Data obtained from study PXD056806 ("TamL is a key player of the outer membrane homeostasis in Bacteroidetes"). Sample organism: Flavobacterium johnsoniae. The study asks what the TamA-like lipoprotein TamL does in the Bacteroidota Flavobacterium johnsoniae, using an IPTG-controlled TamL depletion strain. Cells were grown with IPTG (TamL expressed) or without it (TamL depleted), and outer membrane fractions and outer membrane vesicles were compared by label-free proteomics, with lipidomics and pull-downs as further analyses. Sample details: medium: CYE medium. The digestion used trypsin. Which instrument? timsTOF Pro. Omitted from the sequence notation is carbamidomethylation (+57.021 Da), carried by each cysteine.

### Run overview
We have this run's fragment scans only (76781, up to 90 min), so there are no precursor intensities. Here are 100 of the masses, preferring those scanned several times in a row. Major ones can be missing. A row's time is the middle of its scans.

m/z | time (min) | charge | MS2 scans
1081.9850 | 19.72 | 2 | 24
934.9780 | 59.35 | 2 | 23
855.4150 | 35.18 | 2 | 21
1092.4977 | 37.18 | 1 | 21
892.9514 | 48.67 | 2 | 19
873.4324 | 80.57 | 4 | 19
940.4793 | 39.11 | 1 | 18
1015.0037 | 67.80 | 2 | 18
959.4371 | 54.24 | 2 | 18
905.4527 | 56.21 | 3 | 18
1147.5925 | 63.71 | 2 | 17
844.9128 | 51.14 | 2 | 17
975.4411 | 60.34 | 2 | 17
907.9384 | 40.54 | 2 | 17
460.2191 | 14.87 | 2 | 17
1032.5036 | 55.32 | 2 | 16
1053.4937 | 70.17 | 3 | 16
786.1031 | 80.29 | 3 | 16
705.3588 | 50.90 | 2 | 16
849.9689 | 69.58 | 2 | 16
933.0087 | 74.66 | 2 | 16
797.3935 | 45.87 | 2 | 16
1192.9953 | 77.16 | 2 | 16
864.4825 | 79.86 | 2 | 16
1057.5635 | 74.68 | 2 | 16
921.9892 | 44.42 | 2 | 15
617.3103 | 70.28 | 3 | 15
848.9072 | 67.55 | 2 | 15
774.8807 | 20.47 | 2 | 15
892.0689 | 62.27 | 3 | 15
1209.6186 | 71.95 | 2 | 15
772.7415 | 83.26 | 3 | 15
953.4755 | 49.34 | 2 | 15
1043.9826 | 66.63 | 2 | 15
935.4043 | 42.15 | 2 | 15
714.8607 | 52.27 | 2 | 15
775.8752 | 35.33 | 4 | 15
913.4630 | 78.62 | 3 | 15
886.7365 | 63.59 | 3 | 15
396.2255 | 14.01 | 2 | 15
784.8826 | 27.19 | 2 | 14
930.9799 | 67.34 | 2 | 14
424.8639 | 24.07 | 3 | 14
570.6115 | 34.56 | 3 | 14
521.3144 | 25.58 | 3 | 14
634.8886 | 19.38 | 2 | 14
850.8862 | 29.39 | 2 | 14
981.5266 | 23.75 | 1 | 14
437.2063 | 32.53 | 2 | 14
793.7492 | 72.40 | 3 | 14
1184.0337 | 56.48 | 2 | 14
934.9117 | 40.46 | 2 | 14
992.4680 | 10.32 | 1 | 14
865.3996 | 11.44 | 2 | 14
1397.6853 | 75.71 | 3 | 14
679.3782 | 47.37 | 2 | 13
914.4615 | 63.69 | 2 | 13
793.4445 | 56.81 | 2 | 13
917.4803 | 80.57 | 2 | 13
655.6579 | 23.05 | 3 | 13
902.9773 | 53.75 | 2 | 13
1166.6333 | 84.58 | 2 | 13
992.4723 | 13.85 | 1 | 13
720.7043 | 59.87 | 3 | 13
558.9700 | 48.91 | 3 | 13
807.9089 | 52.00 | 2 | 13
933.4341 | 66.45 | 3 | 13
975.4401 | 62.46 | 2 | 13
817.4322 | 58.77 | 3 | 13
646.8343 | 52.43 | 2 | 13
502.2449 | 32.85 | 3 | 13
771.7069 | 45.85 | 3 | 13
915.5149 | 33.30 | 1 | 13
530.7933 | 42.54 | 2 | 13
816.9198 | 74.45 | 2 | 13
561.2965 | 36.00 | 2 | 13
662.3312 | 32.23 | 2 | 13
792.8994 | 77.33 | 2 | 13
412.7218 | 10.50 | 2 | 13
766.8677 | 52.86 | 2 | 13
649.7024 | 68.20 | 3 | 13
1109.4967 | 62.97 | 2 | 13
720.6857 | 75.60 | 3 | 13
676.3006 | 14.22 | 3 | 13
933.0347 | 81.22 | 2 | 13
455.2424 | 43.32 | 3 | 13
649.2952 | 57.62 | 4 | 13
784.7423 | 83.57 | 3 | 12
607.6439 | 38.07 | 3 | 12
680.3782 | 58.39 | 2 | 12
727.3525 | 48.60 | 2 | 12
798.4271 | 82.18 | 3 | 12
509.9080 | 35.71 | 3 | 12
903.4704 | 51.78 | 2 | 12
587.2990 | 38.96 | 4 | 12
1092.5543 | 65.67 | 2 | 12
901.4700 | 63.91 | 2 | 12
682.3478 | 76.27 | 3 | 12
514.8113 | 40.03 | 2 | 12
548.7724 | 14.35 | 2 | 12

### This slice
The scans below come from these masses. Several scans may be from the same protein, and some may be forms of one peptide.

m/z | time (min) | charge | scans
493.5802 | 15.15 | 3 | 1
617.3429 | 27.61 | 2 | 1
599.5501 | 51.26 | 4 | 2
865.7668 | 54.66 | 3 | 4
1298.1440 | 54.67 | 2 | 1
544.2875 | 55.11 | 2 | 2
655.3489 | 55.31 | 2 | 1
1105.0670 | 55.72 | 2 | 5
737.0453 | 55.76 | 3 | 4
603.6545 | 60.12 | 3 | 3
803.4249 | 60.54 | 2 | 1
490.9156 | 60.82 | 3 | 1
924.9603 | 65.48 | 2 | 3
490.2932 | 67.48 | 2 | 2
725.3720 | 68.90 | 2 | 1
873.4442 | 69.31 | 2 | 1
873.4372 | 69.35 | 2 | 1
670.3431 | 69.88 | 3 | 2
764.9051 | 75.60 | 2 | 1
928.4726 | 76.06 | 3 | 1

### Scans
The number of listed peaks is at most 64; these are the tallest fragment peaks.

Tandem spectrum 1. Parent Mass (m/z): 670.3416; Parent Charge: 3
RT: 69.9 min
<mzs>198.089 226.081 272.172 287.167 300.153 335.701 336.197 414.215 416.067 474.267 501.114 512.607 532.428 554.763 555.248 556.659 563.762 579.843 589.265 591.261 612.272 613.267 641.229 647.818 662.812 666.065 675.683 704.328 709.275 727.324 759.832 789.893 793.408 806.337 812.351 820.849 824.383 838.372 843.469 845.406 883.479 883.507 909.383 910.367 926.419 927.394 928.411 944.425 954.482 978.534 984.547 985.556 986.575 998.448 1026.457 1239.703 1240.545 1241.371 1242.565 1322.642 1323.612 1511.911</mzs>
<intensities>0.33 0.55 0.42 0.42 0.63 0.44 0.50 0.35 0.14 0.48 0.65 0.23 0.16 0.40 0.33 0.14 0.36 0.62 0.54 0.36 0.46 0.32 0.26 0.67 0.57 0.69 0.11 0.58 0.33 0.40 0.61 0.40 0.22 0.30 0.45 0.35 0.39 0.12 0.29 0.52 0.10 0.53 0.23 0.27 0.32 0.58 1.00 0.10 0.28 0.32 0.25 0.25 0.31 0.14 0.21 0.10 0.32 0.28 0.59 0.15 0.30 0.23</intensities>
Fragment annotation: y4 = 474.267; y5^2 = 287.167; y6^2 = 335.701; y8 = 883.507; y9 = 984.547; b3 = 414.215; b7 = 812.351; b11 = 1240.545; y15-17^2 = 789.893; b8-17 = 909.383; a2 = 272.172; y9 isotope = 985.556
Rank 1: WINPGDENVTNVPVIADR [high]
Source protein: SusC-like TonB-dependent receptor (Fjoh_2894, A5FFV0)

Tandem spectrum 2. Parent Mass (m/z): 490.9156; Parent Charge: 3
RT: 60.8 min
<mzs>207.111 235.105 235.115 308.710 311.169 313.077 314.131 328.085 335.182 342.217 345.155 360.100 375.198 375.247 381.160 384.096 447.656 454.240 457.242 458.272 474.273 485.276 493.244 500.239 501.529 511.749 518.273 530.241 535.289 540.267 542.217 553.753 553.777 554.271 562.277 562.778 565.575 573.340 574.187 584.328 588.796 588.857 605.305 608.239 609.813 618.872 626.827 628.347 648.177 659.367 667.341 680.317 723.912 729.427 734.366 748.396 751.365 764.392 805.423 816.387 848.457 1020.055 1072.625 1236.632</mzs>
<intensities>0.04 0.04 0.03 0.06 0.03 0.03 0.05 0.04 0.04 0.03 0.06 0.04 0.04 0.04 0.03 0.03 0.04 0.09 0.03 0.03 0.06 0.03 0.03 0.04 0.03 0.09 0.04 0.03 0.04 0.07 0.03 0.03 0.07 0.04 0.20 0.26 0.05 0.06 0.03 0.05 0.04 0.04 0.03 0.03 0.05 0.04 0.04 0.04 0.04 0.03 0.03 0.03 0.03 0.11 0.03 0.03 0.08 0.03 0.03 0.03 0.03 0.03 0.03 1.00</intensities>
Fragment annotation: y6 = 751.365; y7^2 = 454.240; y8^2 = 511.749; y9^2 = 562.277; y10 = 1236.632; b2 = 235.105; y9-17^2 = 553.753; y10-18^2 = 609.813; a2 = 207.111; internal-FNL = 375.198; y9^2 isotope = 562.778
Rank 1: SFITDRFNLSDR [high]
Source protein: SusC-like TonB-dependent receptor (Fjoh_2894, A5FFV0)

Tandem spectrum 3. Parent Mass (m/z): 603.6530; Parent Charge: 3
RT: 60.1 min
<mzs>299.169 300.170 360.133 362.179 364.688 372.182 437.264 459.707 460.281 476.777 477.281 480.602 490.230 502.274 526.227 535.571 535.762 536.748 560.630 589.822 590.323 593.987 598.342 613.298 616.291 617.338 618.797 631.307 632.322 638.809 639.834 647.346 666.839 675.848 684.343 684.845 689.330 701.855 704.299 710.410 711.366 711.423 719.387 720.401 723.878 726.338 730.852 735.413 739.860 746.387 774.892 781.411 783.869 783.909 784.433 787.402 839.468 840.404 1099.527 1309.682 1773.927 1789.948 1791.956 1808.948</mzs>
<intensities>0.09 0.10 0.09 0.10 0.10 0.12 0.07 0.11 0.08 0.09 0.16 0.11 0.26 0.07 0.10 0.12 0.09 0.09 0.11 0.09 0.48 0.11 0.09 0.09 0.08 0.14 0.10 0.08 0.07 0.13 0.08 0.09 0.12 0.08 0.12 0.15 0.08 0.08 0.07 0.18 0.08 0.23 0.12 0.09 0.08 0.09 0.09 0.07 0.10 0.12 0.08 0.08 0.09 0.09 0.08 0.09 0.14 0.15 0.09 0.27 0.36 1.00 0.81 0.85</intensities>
Fragment annotation: y4 = 460.281; y5^2 = 299.169; y6 = 710.410; y7 = 839.468; y8^2 = 476.777; y10^2 = 589.822; y11 = 1309.682; y12^2 = 719.387; y13^2 = 783.909; b3 = 372.182; b5 = 631.307; b6^2 = 364.688; b9 = 1099.527; b12^2 = 739.860; b5-18 = 613.298; b11-17^2 = 666.839; b12-18^2 = 730.852; b13-18^2 = 787.402; precursor = 1808.948
Rank 1: ELEKMPEIELHELAK [very high]
Source protein: Predicted Fe2+/Mn2+ transporter, VIT1/CCC1 family (SAMN05444388_12513, A0A1M5W8G7)

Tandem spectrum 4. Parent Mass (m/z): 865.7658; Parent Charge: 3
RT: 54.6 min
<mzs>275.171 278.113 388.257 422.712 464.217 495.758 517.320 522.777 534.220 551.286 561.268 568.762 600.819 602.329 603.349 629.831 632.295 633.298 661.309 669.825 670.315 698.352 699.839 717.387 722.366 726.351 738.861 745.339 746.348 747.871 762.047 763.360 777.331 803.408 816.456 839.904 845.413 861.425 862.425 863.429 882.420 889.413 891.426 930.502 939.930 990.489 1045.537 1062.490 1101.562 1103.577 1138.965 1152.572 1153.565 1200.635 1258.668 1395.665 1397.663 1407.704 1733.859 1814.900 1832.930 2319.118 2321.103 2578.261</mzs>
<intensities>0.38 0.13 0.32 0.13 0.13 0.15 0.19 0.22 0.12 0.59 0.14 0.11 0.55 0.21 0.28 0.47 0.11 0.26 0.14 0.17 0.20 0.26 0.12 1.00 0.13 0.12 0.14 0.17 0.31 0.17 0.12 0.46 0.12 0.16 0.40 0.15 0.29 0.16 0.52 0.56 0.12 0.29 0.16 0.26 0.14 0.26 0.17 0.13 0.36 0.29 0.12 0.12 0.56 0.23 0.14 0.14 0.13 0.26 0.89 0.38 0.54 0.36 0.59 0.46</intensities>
Fragment annotation: y2 = 275.171; y3 = 388.257; y5 = 603.349; y6 = 717.387; y7 = 816.456; y8 = 930.502; y9^2 = 522.777; y10 = 1101.562; y10^2 = 551.286; y11 = 1200.635; y11^2 = 600.819; y15^2 = 803.408; y17 = 1733.859; y18 = 1832.930; y23 = 2319.118; b7 = 763.360; b8 = 862.425; b10 = 990.489; b11 = 1153.565; b14 = 1395.665; b23 = 2321.103; y18-18 = 1814.900; b7-18 = 745.339; b7-17 = 746.348; b8-17 = 845.413; internal-YN = 278.113; b8 isotope = 863.429
Rank 1: IYEGSNVVGAYNAGVGNNVNSQIQK [very high]
Source protein: SusC-like TonB-dependent receptor (Fjoh_2894, A5FFV0)

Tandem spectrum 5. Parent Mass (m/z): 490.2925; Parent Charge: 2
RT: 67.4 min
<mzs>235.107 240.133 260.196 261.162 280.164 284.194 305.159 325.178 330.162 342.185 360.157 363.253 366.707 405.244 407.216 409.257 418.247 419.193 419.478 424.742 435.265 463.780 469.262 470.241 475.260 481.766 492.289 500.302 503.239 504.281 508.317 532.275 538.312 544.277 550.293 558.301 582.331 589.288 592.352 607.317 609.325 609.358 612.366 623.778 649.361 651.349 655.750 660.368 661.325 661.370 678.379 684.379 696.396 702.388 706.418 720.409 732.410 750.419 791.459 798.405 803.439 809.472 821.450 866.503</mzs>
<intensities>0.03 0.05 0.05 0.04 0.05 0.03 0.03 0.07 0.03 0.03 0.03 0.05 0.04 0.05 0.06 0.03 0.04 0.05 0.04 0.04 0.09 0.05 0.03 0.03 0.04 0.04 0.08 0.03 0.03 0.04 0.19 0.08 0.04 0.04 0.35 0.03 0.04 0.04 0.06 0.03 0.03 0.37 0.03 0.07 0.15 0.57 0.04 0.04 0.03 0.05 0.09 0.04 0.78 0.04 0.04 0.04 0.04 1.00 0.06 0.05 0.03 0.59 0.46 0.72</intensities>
Fragment annotation: y2 = 260.196; y4 = 508.317; y5 = 609.358; y6 = 696.396; y7 = 809.472; y7^2 = 405.244; y8 = 866.503; b3 = 284.194; y6-18 = 678.379; y7-18 = 791.459; y8-18^2 = 424.742; b7-18 = 702.388
Rank 1: LGLSTFTLK [very high]
Source protein: SusC-like TonB-dependent receptor (Fjoh_2894, A5FFV0)

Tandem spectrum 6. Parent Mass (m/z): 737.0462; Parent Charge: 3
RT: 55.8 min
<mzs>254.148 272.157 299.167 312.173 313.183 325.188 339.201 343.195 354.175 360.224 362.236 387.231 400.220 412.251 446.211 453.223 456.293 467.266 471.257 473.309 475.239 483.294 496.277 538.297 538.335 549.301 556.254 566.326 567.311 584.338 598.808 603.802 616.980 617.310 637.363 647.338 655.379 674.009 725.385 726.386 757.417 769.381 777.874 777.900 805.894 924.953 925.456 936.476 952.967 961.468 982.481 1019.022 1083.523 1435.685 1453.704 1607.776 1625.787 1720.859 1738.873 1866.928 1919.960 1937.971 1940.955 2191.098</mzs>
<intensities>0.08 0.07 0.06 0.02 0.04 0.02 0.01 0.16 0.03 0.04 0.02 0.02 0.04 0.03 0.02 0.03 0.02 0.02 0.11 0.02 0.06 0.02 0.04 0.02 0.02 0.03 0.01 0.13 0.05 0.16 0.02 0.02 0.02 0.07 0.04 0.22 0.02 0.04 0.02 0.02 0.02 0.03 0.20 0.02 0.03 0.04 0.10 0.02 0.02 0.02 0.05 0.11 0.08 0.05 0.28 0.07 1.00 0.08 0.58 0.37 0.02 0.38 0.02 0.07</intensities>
Fragment annotation: y2 = 312.173; y3 = 475.239; y5 = 725.385; y7 = 925.456; y8 = 982.481; y9 = 1083.523; y10^2 = 598.808; y11^2 = 647.338; y12 = 1453.704; y13^2 = 777.874; y14 = 1625.787; y15 = 1738.873; y16 = 1866.928; y17 = 1937.971; y18^2 = 1019.022; b3 = 272.157; b4 = 343.195; b5 = 471.257; b6 = 584.338; b7 = 655.379; y12-18 = 1435.685; y14-18 = 1607.776; y15-18 = 1720.859; y16-18^2 = 924.953; y17-18 = 1919.960; b3-18 = 254.148; b4-18 = 325.188; b6-18 = 566.326; b6-17 = 567.311; b7-18 = 637.363; internal-TVAQ = 400.220; internal-VAQI = 412.251
Rank 1: ATVAQIATCPITGEAHLYHR [very high]
Source protein: Large ribosomal subunit protein bL32 (rpmF, A5FM90)

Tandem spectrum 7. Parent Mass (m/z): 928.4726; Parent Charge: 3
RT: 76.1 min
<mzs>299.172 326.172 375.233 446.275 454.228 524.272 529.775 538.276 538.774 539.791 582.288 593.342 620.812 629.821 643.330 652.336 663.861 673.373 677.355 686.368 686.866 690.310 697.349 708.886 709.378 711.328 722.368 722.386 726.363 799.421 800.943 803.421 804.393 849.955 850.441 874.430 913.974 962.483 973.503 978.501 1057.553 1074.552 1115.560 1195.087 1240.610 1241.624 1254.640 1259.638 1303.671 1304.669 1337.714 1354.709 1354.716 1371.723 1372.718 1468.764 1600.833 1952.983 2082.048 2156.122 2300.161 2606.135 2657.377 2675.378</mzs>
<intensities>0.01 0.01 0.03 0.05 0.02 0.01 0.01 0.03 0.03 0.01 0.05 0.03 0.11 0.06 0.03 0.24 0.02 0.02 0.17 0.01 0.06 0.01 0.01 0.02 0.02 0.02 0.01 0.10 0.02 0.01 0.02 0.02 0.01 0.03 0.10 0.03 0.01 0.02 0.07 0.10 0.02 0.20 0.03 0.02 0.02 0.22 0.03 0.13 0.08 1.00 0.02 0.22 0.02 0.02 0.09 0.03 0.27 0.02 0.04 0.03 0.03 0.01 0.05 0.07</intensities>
Fragment annotation: -
Rank 1: unidentified

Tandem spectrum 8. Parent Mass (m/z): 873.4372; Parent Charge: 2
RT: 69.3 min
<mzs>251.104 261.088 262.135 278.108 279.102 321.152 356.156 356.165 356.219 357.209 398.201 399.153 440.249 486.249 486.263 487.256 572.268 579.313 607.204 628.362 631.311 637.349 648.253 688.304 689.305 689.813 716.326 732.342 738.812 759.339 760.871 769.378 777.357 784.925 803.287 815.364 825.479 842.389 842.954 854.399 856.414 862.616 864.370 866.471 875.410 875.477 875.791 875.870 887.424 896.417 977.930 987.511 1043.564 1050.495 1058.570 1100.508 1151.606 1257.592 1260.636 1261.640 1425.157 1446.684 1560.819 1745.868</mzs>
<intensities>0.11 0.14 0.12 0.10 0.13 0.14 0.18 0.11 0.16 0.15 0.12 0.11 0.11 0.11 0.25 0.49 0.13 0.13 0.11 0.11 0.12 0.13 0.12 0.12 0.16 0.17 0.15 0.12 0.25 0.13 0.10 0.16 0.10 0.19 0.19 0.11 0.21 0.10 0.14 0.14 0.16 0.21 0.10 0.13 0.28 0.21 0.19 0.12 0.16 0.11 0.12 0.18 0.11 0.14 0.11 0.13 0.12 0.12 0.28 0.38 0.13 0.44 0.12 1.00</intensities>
Fragment annotation: y8 = 887.424; y9 = 1050.495; y11 = 1260.636; y13 = 1446.684; b4 = 357.209; b5 = 486.249; precursor = 1745.868; y11 isotope = 1261.640
Rank 1: SVLGEPIYSYQFGTGK [high]
Source protein: Zinc carboxypeptidase (SAMN05444388_11549, A0A1M5UZ78)

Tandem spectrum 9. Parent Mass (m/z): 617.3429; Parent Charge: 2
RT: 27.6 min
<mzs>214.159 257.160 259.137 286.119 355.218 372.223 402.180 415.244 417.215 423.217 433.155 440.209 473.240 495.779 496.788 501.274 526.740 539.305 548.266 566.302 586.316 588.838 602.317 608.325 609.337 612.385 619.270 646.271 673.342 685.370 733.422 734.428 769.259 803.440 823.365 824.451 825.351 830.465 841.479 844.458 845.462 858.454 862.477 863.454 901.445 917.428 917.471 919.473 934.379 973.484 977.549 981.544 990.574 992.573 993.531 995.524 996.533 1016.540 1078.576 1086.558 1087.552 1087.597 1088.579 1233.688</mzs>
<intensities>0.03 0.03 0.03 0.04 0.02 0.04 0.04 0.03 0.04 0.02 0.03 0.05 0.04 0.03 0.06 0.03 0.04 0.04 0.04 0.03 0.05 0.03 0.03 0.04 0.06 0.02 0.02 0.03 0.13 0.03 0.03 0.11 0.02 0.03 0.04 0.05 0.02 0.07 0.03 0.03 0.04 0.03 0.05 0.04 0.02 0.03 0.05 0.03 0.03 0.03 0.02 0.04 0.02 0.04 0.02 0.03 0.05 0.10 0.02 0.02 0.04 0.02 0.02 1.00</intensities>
Fragment annotation: y7 = 733.422; y8 = 862.477; y9 = 990.574; y9^2 = 495.779; y10^2 = 539.305; y11^2 = 588.838; b4 = 372.223; b5 = 501.274; b6 = 602.317; b7 = 673.342; b9 = 917.471; b10 = 1016.540; b11 = 1087.597; y8-18 = 844.458; precursor = 1233.688
Rank 1: GVSKETAMLVAK [high]
Source protein: Predicted Fe2+/Mn2+ transporter, VIT1/CCC1 family (SAMN05444388_12513, A0A1M5W8G7)

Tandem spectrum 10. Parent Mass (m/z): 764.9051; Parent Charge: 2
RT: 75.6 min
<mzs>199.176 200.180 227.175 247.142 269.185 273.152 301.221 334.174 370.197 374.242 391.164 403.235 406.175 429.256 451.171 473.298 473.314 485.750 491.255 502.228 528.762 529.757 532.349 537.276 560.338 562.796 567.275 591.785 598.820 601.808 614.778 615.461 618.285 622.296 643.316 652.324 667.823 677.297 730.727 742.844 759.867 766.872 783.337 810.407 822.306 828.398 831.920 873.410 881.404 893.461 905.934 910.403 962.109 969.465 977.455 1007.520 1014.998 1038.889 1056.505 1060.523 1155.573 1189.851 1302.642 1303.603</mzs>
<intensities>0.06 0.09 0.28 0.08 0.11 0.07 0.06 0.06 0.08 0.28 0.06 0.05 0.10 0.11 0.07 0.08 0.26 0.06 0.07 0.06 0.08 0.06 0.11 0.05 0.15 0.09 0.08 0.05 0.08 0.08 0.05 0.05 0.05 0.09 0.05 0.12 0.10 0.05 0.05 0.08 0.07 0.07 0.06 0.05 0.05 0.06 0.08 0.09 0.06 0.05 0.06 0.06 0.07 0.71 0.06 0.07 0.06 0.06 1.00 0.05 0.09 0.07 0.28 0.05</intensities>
Fragment annotation: y4 = 537.276; y8 = 969.465; y9 = 1056.505; y9^2 = 528.762; y10 = 1155.573; y11 = 1302.642; b2 = 227.175; b3 = 374.242; b4 = 473.314; b5 = 560.338; y11-17^2 = 643.316; a5 = 532.349; internal-DFQ = 391.164
Rank 1: IIFVSPSFTDFQK [high]
Source protein: DUF5655 domain-containing protein (Fjoh_4398, A5FBL6)

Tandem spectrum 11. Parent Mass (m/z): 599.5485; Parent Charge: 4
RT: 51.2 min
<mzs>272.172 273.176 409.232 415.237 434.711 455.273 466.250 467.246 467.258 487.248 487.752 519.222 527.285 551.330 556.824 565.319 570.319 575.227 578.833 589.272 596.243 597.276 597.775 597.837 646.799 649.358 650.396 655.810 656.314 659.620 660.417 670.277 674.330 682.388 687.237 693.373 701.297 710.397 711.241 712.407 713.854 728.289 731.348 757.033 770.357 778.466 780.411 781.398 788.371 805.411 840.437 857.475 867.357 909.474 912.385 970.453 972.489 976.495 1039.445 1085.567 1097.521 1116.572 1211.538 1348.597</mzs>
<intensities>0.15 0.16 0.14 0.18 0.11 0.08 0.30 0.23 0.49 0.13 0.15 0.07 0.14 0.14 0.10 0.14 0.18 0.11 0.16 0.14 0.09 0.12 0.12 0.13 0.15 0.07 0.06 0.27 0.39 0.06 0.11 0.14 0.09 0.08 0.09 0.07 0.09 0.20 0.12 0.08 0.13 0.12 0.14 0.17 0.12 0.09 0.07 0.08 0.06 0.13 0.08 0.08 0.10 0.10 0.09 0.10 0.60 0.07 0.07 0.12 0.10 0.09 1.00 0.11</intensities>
Fragment annotation: y2 = 272.172; y3 = 409.232; y4 = 466.250; y5 = 565.319; y7 = 780.411; y12 = 1211.538; y13^2 = 655.810; b4 = 455.273; b7 = 710.397; b8 = 857.475; b9 = 972.489; b10 = 1085.567; y12-18^2 = 597.276; y13-18^2 = 646.799; y21-17^2 = 1097.521; b7-17 = 693.373; b8-17 = 840.437; y12-18^2 isotope = 597.775; y13^2 isotope = 656.314
Rank 1: LANRPSAFDLVDSN(deam)GGNTVGHPR [moderate]; or LANRPSAFDLVDSNGGN(deam)TVGHPR [very low]
Source protein: SusC-like TonB-dependent receptor (Fjoh_2894, A5FFV0)

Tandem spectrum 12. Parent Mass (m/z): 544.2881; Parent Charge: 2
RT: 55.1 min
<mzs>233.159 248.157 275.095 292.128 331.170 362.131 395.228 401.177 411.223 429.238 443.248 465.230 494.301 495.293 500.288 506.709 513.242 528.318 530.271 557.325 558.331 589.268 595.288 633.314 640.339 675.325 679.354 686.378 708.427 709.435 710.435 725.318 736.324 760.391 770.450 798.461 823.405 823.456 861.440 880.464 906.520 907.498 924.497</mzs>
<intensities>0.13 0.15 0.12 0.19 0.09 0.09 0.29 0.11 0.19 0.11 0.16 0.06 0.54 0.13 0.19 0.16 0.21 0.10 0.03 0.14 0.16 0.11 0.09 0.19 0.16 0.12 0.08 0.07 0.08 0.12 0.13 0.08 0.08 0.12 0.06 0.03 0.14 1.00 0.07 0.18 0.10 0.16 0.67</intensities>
Fragment annotation: y2 = 248.157; y3 = 395.228; y4 = 494.301; y6 = 708.427; y7 = 823.456; y8 = 924.497; b3-18 = 362.131; b6-18 = 675.325
Rank 1: YTDLTVFTK [very high]
Source protein: SusC-like TonB-dependent receptor (Fjoh_2894, A5FFV0)

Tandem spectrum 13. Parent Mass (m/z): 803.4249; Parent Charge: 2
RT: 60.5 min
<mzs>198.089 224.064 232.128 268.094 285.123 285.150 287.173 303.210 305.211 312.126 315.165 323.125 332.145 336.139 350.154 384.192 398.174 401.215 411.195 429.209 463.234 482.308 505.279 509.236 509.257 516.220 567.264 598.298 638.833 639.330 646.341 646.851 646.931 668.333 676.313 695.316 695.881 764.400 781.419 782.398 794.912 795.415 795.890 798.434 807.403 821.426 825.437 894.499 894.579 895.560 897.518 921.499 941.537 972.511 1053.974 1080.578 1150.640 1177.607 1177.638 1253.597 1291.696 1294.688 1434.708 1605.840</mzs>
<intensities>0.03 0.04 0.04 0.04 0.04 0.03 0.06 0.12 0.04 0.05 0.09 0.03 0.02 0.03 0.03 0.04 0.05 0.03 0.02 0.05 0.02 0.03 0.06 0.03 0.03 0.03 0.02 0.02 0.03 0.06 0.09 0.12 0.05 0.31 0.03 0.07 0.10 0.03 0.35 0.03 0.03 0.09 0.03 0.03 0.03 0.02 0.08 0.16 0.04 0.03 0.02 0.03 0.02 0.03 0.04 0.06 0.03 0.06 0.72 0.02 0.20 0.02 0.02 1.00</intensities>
Fragment annotation: y2 = 303.210; y4 = 505.279; y5 = 668.333; y6 = 781.419; y7 = 894.499; y8 = 1080.578; y9 = 1177.638; y10 = 1291.696; y10^2 = 646.341; y11^2 = 695.881; b4 = 315.165; b5 = 429.209; b8 = 825.437; y3-17 = 401.215; y6-17 = 764.400; b3-18 = 198.089; b5-18 = 411.195; b6-17 = 509.236; b7-17 = 695.316; b8-18 = 807.403; b9-17 = 921.499; a4 = 287.173; precursor-17^2 = 794.912; precursor = 1605.840
Rank 1: GSAVNPWLIYSDKR [very high]
Source protein: SusC-like TonB-dependent receptor (Fjoh_2894, A5FFV0)

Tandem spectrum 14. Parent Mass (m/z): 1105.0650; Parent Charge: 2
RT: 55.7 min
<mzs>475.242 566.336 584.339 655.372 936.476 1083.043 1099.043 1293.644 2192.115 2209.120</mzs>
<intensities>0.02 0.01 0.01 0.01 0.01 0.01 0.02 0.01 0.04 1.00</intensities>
Same neutral mass as scan 6, at another charge and at about the same time. The peaks in common include scan 6's b6, b7 and y3.
Fragment annotation: y3 = 475.242; y11 = 1293.644; b6 = 584.339; b7 = 655.372; b6-18 = 566.336; precursor = 2209.120
Rank 1: ATVAQIATCPITGEAHLYHR [low]
Source protein: Large ribosomal subunit protein bL32 (rpmF, A5FM90), if the peptide is right

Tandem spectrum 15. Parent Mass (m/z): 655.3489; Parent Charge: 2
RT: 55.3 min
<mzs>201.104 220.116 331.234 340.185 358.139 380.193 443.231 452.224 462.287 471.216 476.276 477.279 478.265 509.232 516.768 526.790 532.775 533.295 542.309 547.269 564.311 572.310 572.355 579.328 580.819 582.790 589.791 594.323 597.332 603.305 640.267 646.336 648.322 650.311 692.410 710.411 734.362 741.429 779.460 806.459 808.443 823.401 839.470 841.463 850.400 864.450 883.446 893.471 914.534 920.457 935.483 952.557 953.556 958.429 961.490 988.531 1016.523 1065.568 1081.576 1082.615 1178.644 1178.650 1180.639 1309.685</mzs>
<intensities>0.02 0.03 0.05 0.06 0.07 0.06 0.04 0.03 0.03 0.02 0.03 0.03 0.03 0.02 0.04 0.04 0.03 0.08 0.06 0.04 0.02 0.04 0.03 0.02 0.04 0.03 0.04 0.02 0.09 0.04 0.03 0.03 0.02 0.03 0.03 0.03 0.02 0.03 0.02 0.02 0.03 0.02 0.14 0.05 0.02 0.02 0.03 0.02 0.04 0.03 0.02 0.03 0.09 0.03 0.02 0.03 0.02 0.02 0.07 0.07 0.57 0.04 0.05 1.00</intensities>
Fragment annotation: y3 = 331.234; y5 = 597.332; y6 = 710.411; y7 = 839.470; y8 = 952.557; y9 = 1081.576; y10 = 1178.644; b3 = 358.139; b4 = 471.216; b7 = 850.400; y5-18 = 579.328; y6-18 = 692.410; y9-17^2 = 532.775; y10-18^2 = 580.819; a2 = 201.104; a4 = 443.231; precursor-18^2 = 646.336; internal-PEI = 340.185; internal-ELH = 380.193; internal-ELHE = 509.232
Rank 1: MPEIELHELAK [very high]
Source protein: Predicted Fe2+/Mn2+ transporter, VIT1/CCC1 family (SAMN05444388_12513, A0A1M5W8G7)

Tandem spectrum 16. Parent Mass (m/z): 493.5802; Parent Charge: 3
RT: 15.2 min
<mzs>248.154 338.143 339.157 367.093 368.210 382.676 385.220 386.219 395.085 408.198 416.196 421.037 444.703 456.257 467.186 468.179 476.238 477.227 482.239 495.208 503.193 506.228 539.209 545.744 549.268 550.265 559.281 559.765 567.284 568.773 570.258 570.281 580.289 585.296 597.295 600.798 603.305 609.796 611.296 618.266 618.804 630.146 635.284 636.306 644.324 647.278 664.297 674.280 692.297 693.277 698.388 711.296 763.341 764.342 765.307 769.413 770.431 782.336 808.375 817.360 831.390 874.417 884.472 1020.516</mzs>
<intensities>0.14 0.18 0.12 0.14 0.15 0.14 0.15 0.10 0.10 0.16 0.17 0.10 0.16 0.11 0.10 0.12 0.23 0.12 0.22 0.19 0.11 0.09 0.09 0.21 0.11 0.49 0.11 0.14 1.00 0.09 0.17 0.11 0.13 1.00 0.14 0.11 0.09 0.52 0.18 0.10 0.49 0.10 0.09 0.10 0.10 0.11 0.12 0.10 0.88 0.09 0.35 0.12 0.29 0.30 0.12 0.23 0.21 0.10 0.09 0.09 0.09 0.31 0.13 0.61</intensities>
Fragment annotation: y3 = 385.220; y4 = 456.257; y5 = 585.296; y6 = 698.388; y7 = 769.413; y9 = 1020.516; y11^2 = 618.804; y5-18 = 567.284; y10-18^2 = 559.281; y10-17^2 = 559.765; y11-18^2 = 609.796; b6-18 = 692.297; b6-17 = 693.277; b7-18 = 763.341
Rank 1: ELTDHNALEAHTK [very high]
Source protein: Predicted Fe2+/Mn2+ transporter, VIT1/CCC1 family (SAMN05444388_12513, A0A1M5W8G7)

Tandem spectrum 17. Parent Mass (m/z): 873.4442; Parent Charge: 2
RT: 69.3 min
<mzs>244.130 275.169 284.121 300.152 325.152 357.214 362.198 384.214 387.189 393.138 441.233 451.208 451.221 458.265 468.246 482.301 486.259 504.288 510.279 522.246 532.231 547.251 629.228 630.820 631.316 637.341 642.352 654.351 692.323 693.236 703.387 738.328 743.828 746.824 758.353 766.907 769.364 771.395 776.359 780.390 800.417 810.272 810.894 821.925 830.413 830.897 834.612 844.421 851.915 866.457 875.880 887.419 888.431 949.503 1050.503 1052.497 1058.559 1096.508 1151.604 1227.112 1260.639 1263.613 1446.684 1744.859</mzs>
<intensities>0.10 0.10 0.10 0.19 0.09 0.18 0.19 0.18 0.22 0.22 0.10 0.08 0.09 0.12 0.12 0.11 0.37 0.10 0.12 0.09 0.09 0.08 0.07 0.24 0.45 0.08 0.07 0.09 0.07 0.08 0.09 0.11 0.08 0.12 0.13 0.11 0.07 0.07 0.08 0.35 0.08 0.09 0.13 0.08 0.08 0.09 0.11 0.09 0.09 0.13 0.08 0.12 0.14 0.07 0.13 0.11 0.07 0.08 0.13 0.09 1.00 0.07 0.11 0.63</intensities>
The same precursor as scan 8 and at about the same time. Shared peaks include that scan's b4, b5, y8, y9, y11 and y13.
Fragment annotation: y4 = 362.198; y6 = 637.341; y8 = 887.419; y9 = 1050.503; y11 = 1260.639; y11^2 = 630.820; y13 = 1446.684; y14^2 = 780.390; b4 = 357.214; b5 = 486.259; y14-18^2 = 771.395; b5-18 = 468.246; a5 = 458.265
Rank 1: SVLGEPIYSYQFGTGK [very high]
Source protein: Zinc carboxypeptidase (SAMN05444388_11549, A0A1M5UZ78)

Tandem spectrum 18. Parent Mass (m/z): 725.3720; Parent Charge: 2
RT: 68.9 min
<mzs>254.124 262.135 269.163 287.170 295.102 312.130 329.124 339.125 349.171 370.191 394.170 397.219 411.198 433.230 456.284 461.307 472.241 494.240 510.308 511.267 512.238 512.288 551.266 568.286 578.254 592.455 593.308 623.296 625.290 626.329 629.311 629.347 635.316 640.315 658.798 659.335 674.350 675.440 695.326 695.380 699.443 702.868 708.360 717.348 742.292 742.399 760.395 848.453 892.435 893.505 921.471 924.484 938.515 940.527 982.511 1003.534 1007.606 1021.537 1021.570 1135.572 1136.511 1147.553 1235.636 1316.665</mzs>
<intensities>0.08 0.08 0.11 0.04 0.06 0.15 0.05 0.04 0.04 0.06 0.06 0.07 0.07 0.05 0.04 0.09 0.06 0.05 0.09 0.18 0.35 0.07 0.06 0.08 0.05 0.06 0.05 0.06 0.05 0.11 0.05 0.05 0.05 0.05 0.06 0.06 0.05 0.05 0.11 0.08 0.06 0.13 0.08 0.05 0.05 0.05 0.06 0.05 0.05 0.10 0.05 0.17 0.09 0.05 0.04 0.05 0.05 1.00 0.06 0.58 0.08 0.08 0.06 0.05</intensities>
Relative to scan 13, this peptide measures about 156.11 Da lighter. Shifted by that mass: scan 13's y4 to 349.171 (y3 here), y5 to 512.238 (y4 here), y8 to 924.484 (y7 here), y9 to 1021.537 (y8 here), y10 to 1135.572 (y9 here).
Fragment annotation: y2 = 262.135; y3 = 349.171; y4 = 512.238; y7 = 924.484; y8 = 1021.537; y8^2 = 511.267; y9 = 1135.572; y9^2 = 568.286; b9 = 938.515; y8-18 = 1003.534; b5-18 = 411.198; b7-17 = 695.326; b9-17 = 921.471; internal-PWLI = 510.308; internal-PWLIYS = 760.395
Rank 1: GSAVNPWLIYSDK [very high]
Source protein: SusC-like TonB-dependent receptor (Fjoh_2894, A5FFV0)

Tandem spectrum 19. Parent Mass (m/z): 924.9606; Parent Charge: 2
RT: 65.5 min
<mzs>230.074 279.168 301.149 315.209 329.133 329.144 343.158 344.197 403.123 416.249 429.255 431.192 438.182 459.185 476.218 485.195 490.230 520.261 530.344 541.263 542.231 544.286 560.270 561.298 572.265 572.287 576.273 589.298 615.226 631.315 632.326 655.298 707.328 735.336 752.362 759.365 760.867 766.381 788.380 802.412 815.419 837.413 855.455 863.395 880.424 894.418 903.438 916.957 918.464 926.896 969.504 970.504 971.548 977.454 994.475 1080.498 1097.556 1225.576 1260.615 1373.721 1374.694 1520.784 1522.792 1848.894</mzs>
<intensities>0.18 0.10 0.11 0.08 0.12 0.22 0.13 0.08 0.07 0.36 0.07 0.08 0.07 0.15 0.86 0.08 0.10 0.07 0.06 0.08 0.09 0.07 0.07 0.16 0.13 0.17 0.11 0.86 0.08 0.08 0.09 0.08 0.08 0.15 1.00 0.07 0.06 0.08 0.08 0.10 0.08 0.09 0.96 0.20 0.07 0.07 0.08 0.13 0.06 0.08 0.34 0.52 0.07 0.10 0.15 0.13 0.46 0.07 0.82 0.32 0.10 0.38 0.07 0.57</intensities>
Fragment annotation: y3 = 315.209; y4 = 416.249; y8 = 855.455; y9 = 969.504; y10 = 1097.556; y11 = 1260.615; y12 = 1373.721; y13 = 1520.784; b2 = 230.074; b3 = 329.144; b4 = 476.218; b5 = 589.298; b6 = 752.362; b7 = 880.424; b8 = 994.475; b4-17 = 459.185; b5-17 = 572.265; b6-17 = 735.336; b7-17 = 863.395; b8-17 = 977.454; a3 = 301.149; internal-PNDLT = 541.263
Rank 1: DNVFLYQNPNDLTAPK [very high]
Source protein: SusC-like TonB-dependent receptor (Fjoh_2894, A5FFV0)

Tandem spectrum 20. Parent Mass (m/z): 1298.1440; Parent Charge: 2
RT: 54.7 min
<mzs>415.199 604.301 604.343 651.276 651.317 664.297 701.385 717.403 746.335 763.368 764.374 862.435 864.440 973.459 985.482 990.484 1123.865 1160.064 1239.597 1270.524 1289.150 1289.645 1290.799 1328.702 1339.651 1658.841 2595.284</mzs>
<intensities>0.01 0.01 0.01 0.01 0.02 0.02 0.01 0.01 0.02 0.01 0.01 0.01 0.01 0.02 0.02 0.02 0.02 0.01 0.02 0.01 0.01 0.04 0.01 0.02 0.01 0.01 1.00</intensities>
The same neutral mass as scan 4, in a different charge state and at about the same time. Shared peaks include that scan's b7, b8 and b10.
Fragment annotation: y13 = 1328.702; y23^2 = 1160.064; b6 = 664.297; b7 = 763.368; b8 = 862.435; b10 = 990.484; y16-18 = 1658.841; b7-17 = 746.335; b10-17 = 973.459; precursor-18^2 = 1289.150; precursor-17^2 = 1289.645; precursor = 2595.284
Rank 1: IYEGSNVVGAYNAGVGNNVNSQIQK [high]
Source protein: SusC-like TonB-dependent receptor (Fjoh_2894, A5FFV0)

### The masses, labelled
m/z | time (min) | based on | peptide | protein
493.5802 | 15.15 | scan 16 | ELTDHNALEAHTK | Predicted Fe2+/Mn2+ transporter, VIT1/CCC1 family (A0A1M5W8G7)
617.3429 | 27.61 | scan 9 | GVSKETAMLVAK | Predicted Fe2+/Mn2+ transporter, VIT1/CCC1 family (A0A1M5W8G7)
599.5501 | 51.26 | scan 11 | LANRPSAFDLVDSN(deam)GGNTVGHPR (site uncertain) | SusC-like TonB-dependent receptor (A5FFV0)
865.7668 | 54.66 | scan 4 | IYEGSNVVGAYNAGVGNNVNSQIQK | SusC-like TonB-dependent receptor (A5FFV0)
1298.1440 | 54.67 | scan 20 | IYEGSNVVGAYNAGVGNNVNSQIQK | SusC-like TonB-dependent receptor (A5FFV0)
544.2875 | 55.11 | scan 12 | YTDLTVFTK | SusC-like TonB-dependent receptor (A5FFV0)
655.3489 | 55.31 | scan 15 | MPEIELHELAK | Predicted Fe2+/Mn2+ transporter, VIT1/CCC1 family (A0A1M5W8G7)
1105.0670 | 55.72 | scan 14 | ATVAQIATCPITGEAHLYHR (uncertain) | rpmF, if the peptide is right
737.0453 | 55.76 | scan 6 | ATVAQIATCPITGEAHLYHR | rpmF
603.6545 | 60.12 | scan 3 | ELEKMPEIELHELAK | Predicted Fe2+/Mn2+ transporter, VIT1/CCC1 family (A0A1M5W8G7)
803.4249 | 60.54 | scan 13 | GSAVNPWLIYSDKR | SusC-like TonB-dependent receptor (A5FFV0)
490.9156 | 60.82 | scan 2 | SFITDRFNLSDR | SusC-like TonB-dependent receptor (A5FFV0)
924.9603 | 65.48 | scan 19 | DNVFLYQNPNDLTAPK | SusC-like TonB-dependent receptor (A5FFV0)
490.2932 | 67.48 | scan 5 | LGLSTFTLK | SusC-like TonB-dependent receptor (A5FFV0)
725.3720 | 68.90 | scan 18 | GSAVNPWLIYSDK | SusC-like TonB-dependent receptor (A5FFV0)
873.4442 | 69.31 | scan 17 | SVLGEPIYSYQFGTGK | Zinc carboxypeptidase (A0A1M5UZ78)
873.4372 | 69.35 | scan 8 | SVLGEPIYSYQFGTGK | Zinc carboxypeptidase (A0A1M5UZ78)
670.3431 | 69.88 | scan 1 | WINPGDENVTNVPVIADR | SusC-like TonB-dependent receptor (A5FFV0)
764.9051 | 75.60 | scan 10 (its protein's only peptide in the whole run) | IIFVSPSFTDFQK | DUF5655 domain-containing protein (A5FBL6) (rests on one peptide)
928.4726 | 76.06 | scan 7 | unassigned | -

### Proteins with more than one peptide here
- Scans 1, 2, 4, 5, 11, 12, 13, 18, 19 and 20: 9 peptides of SusC-like TonB-dependent receptor (Fjoh_2894, A5FFV0). These scans cover residues 648-688, 872-883, 991-1013, 1104-1112, 1118-1135 and 1185-1207 of its 1237 residues.
- Scans 3, 9, 15 and 16: 4 peptides of Predicted Fe2+/Mn2+ transporter, VIT1/CCC1 family (SAMN05444388_12513, A0A1M5W8G7). These scans cover residues 85-99 and 105-129 of its 229 residues.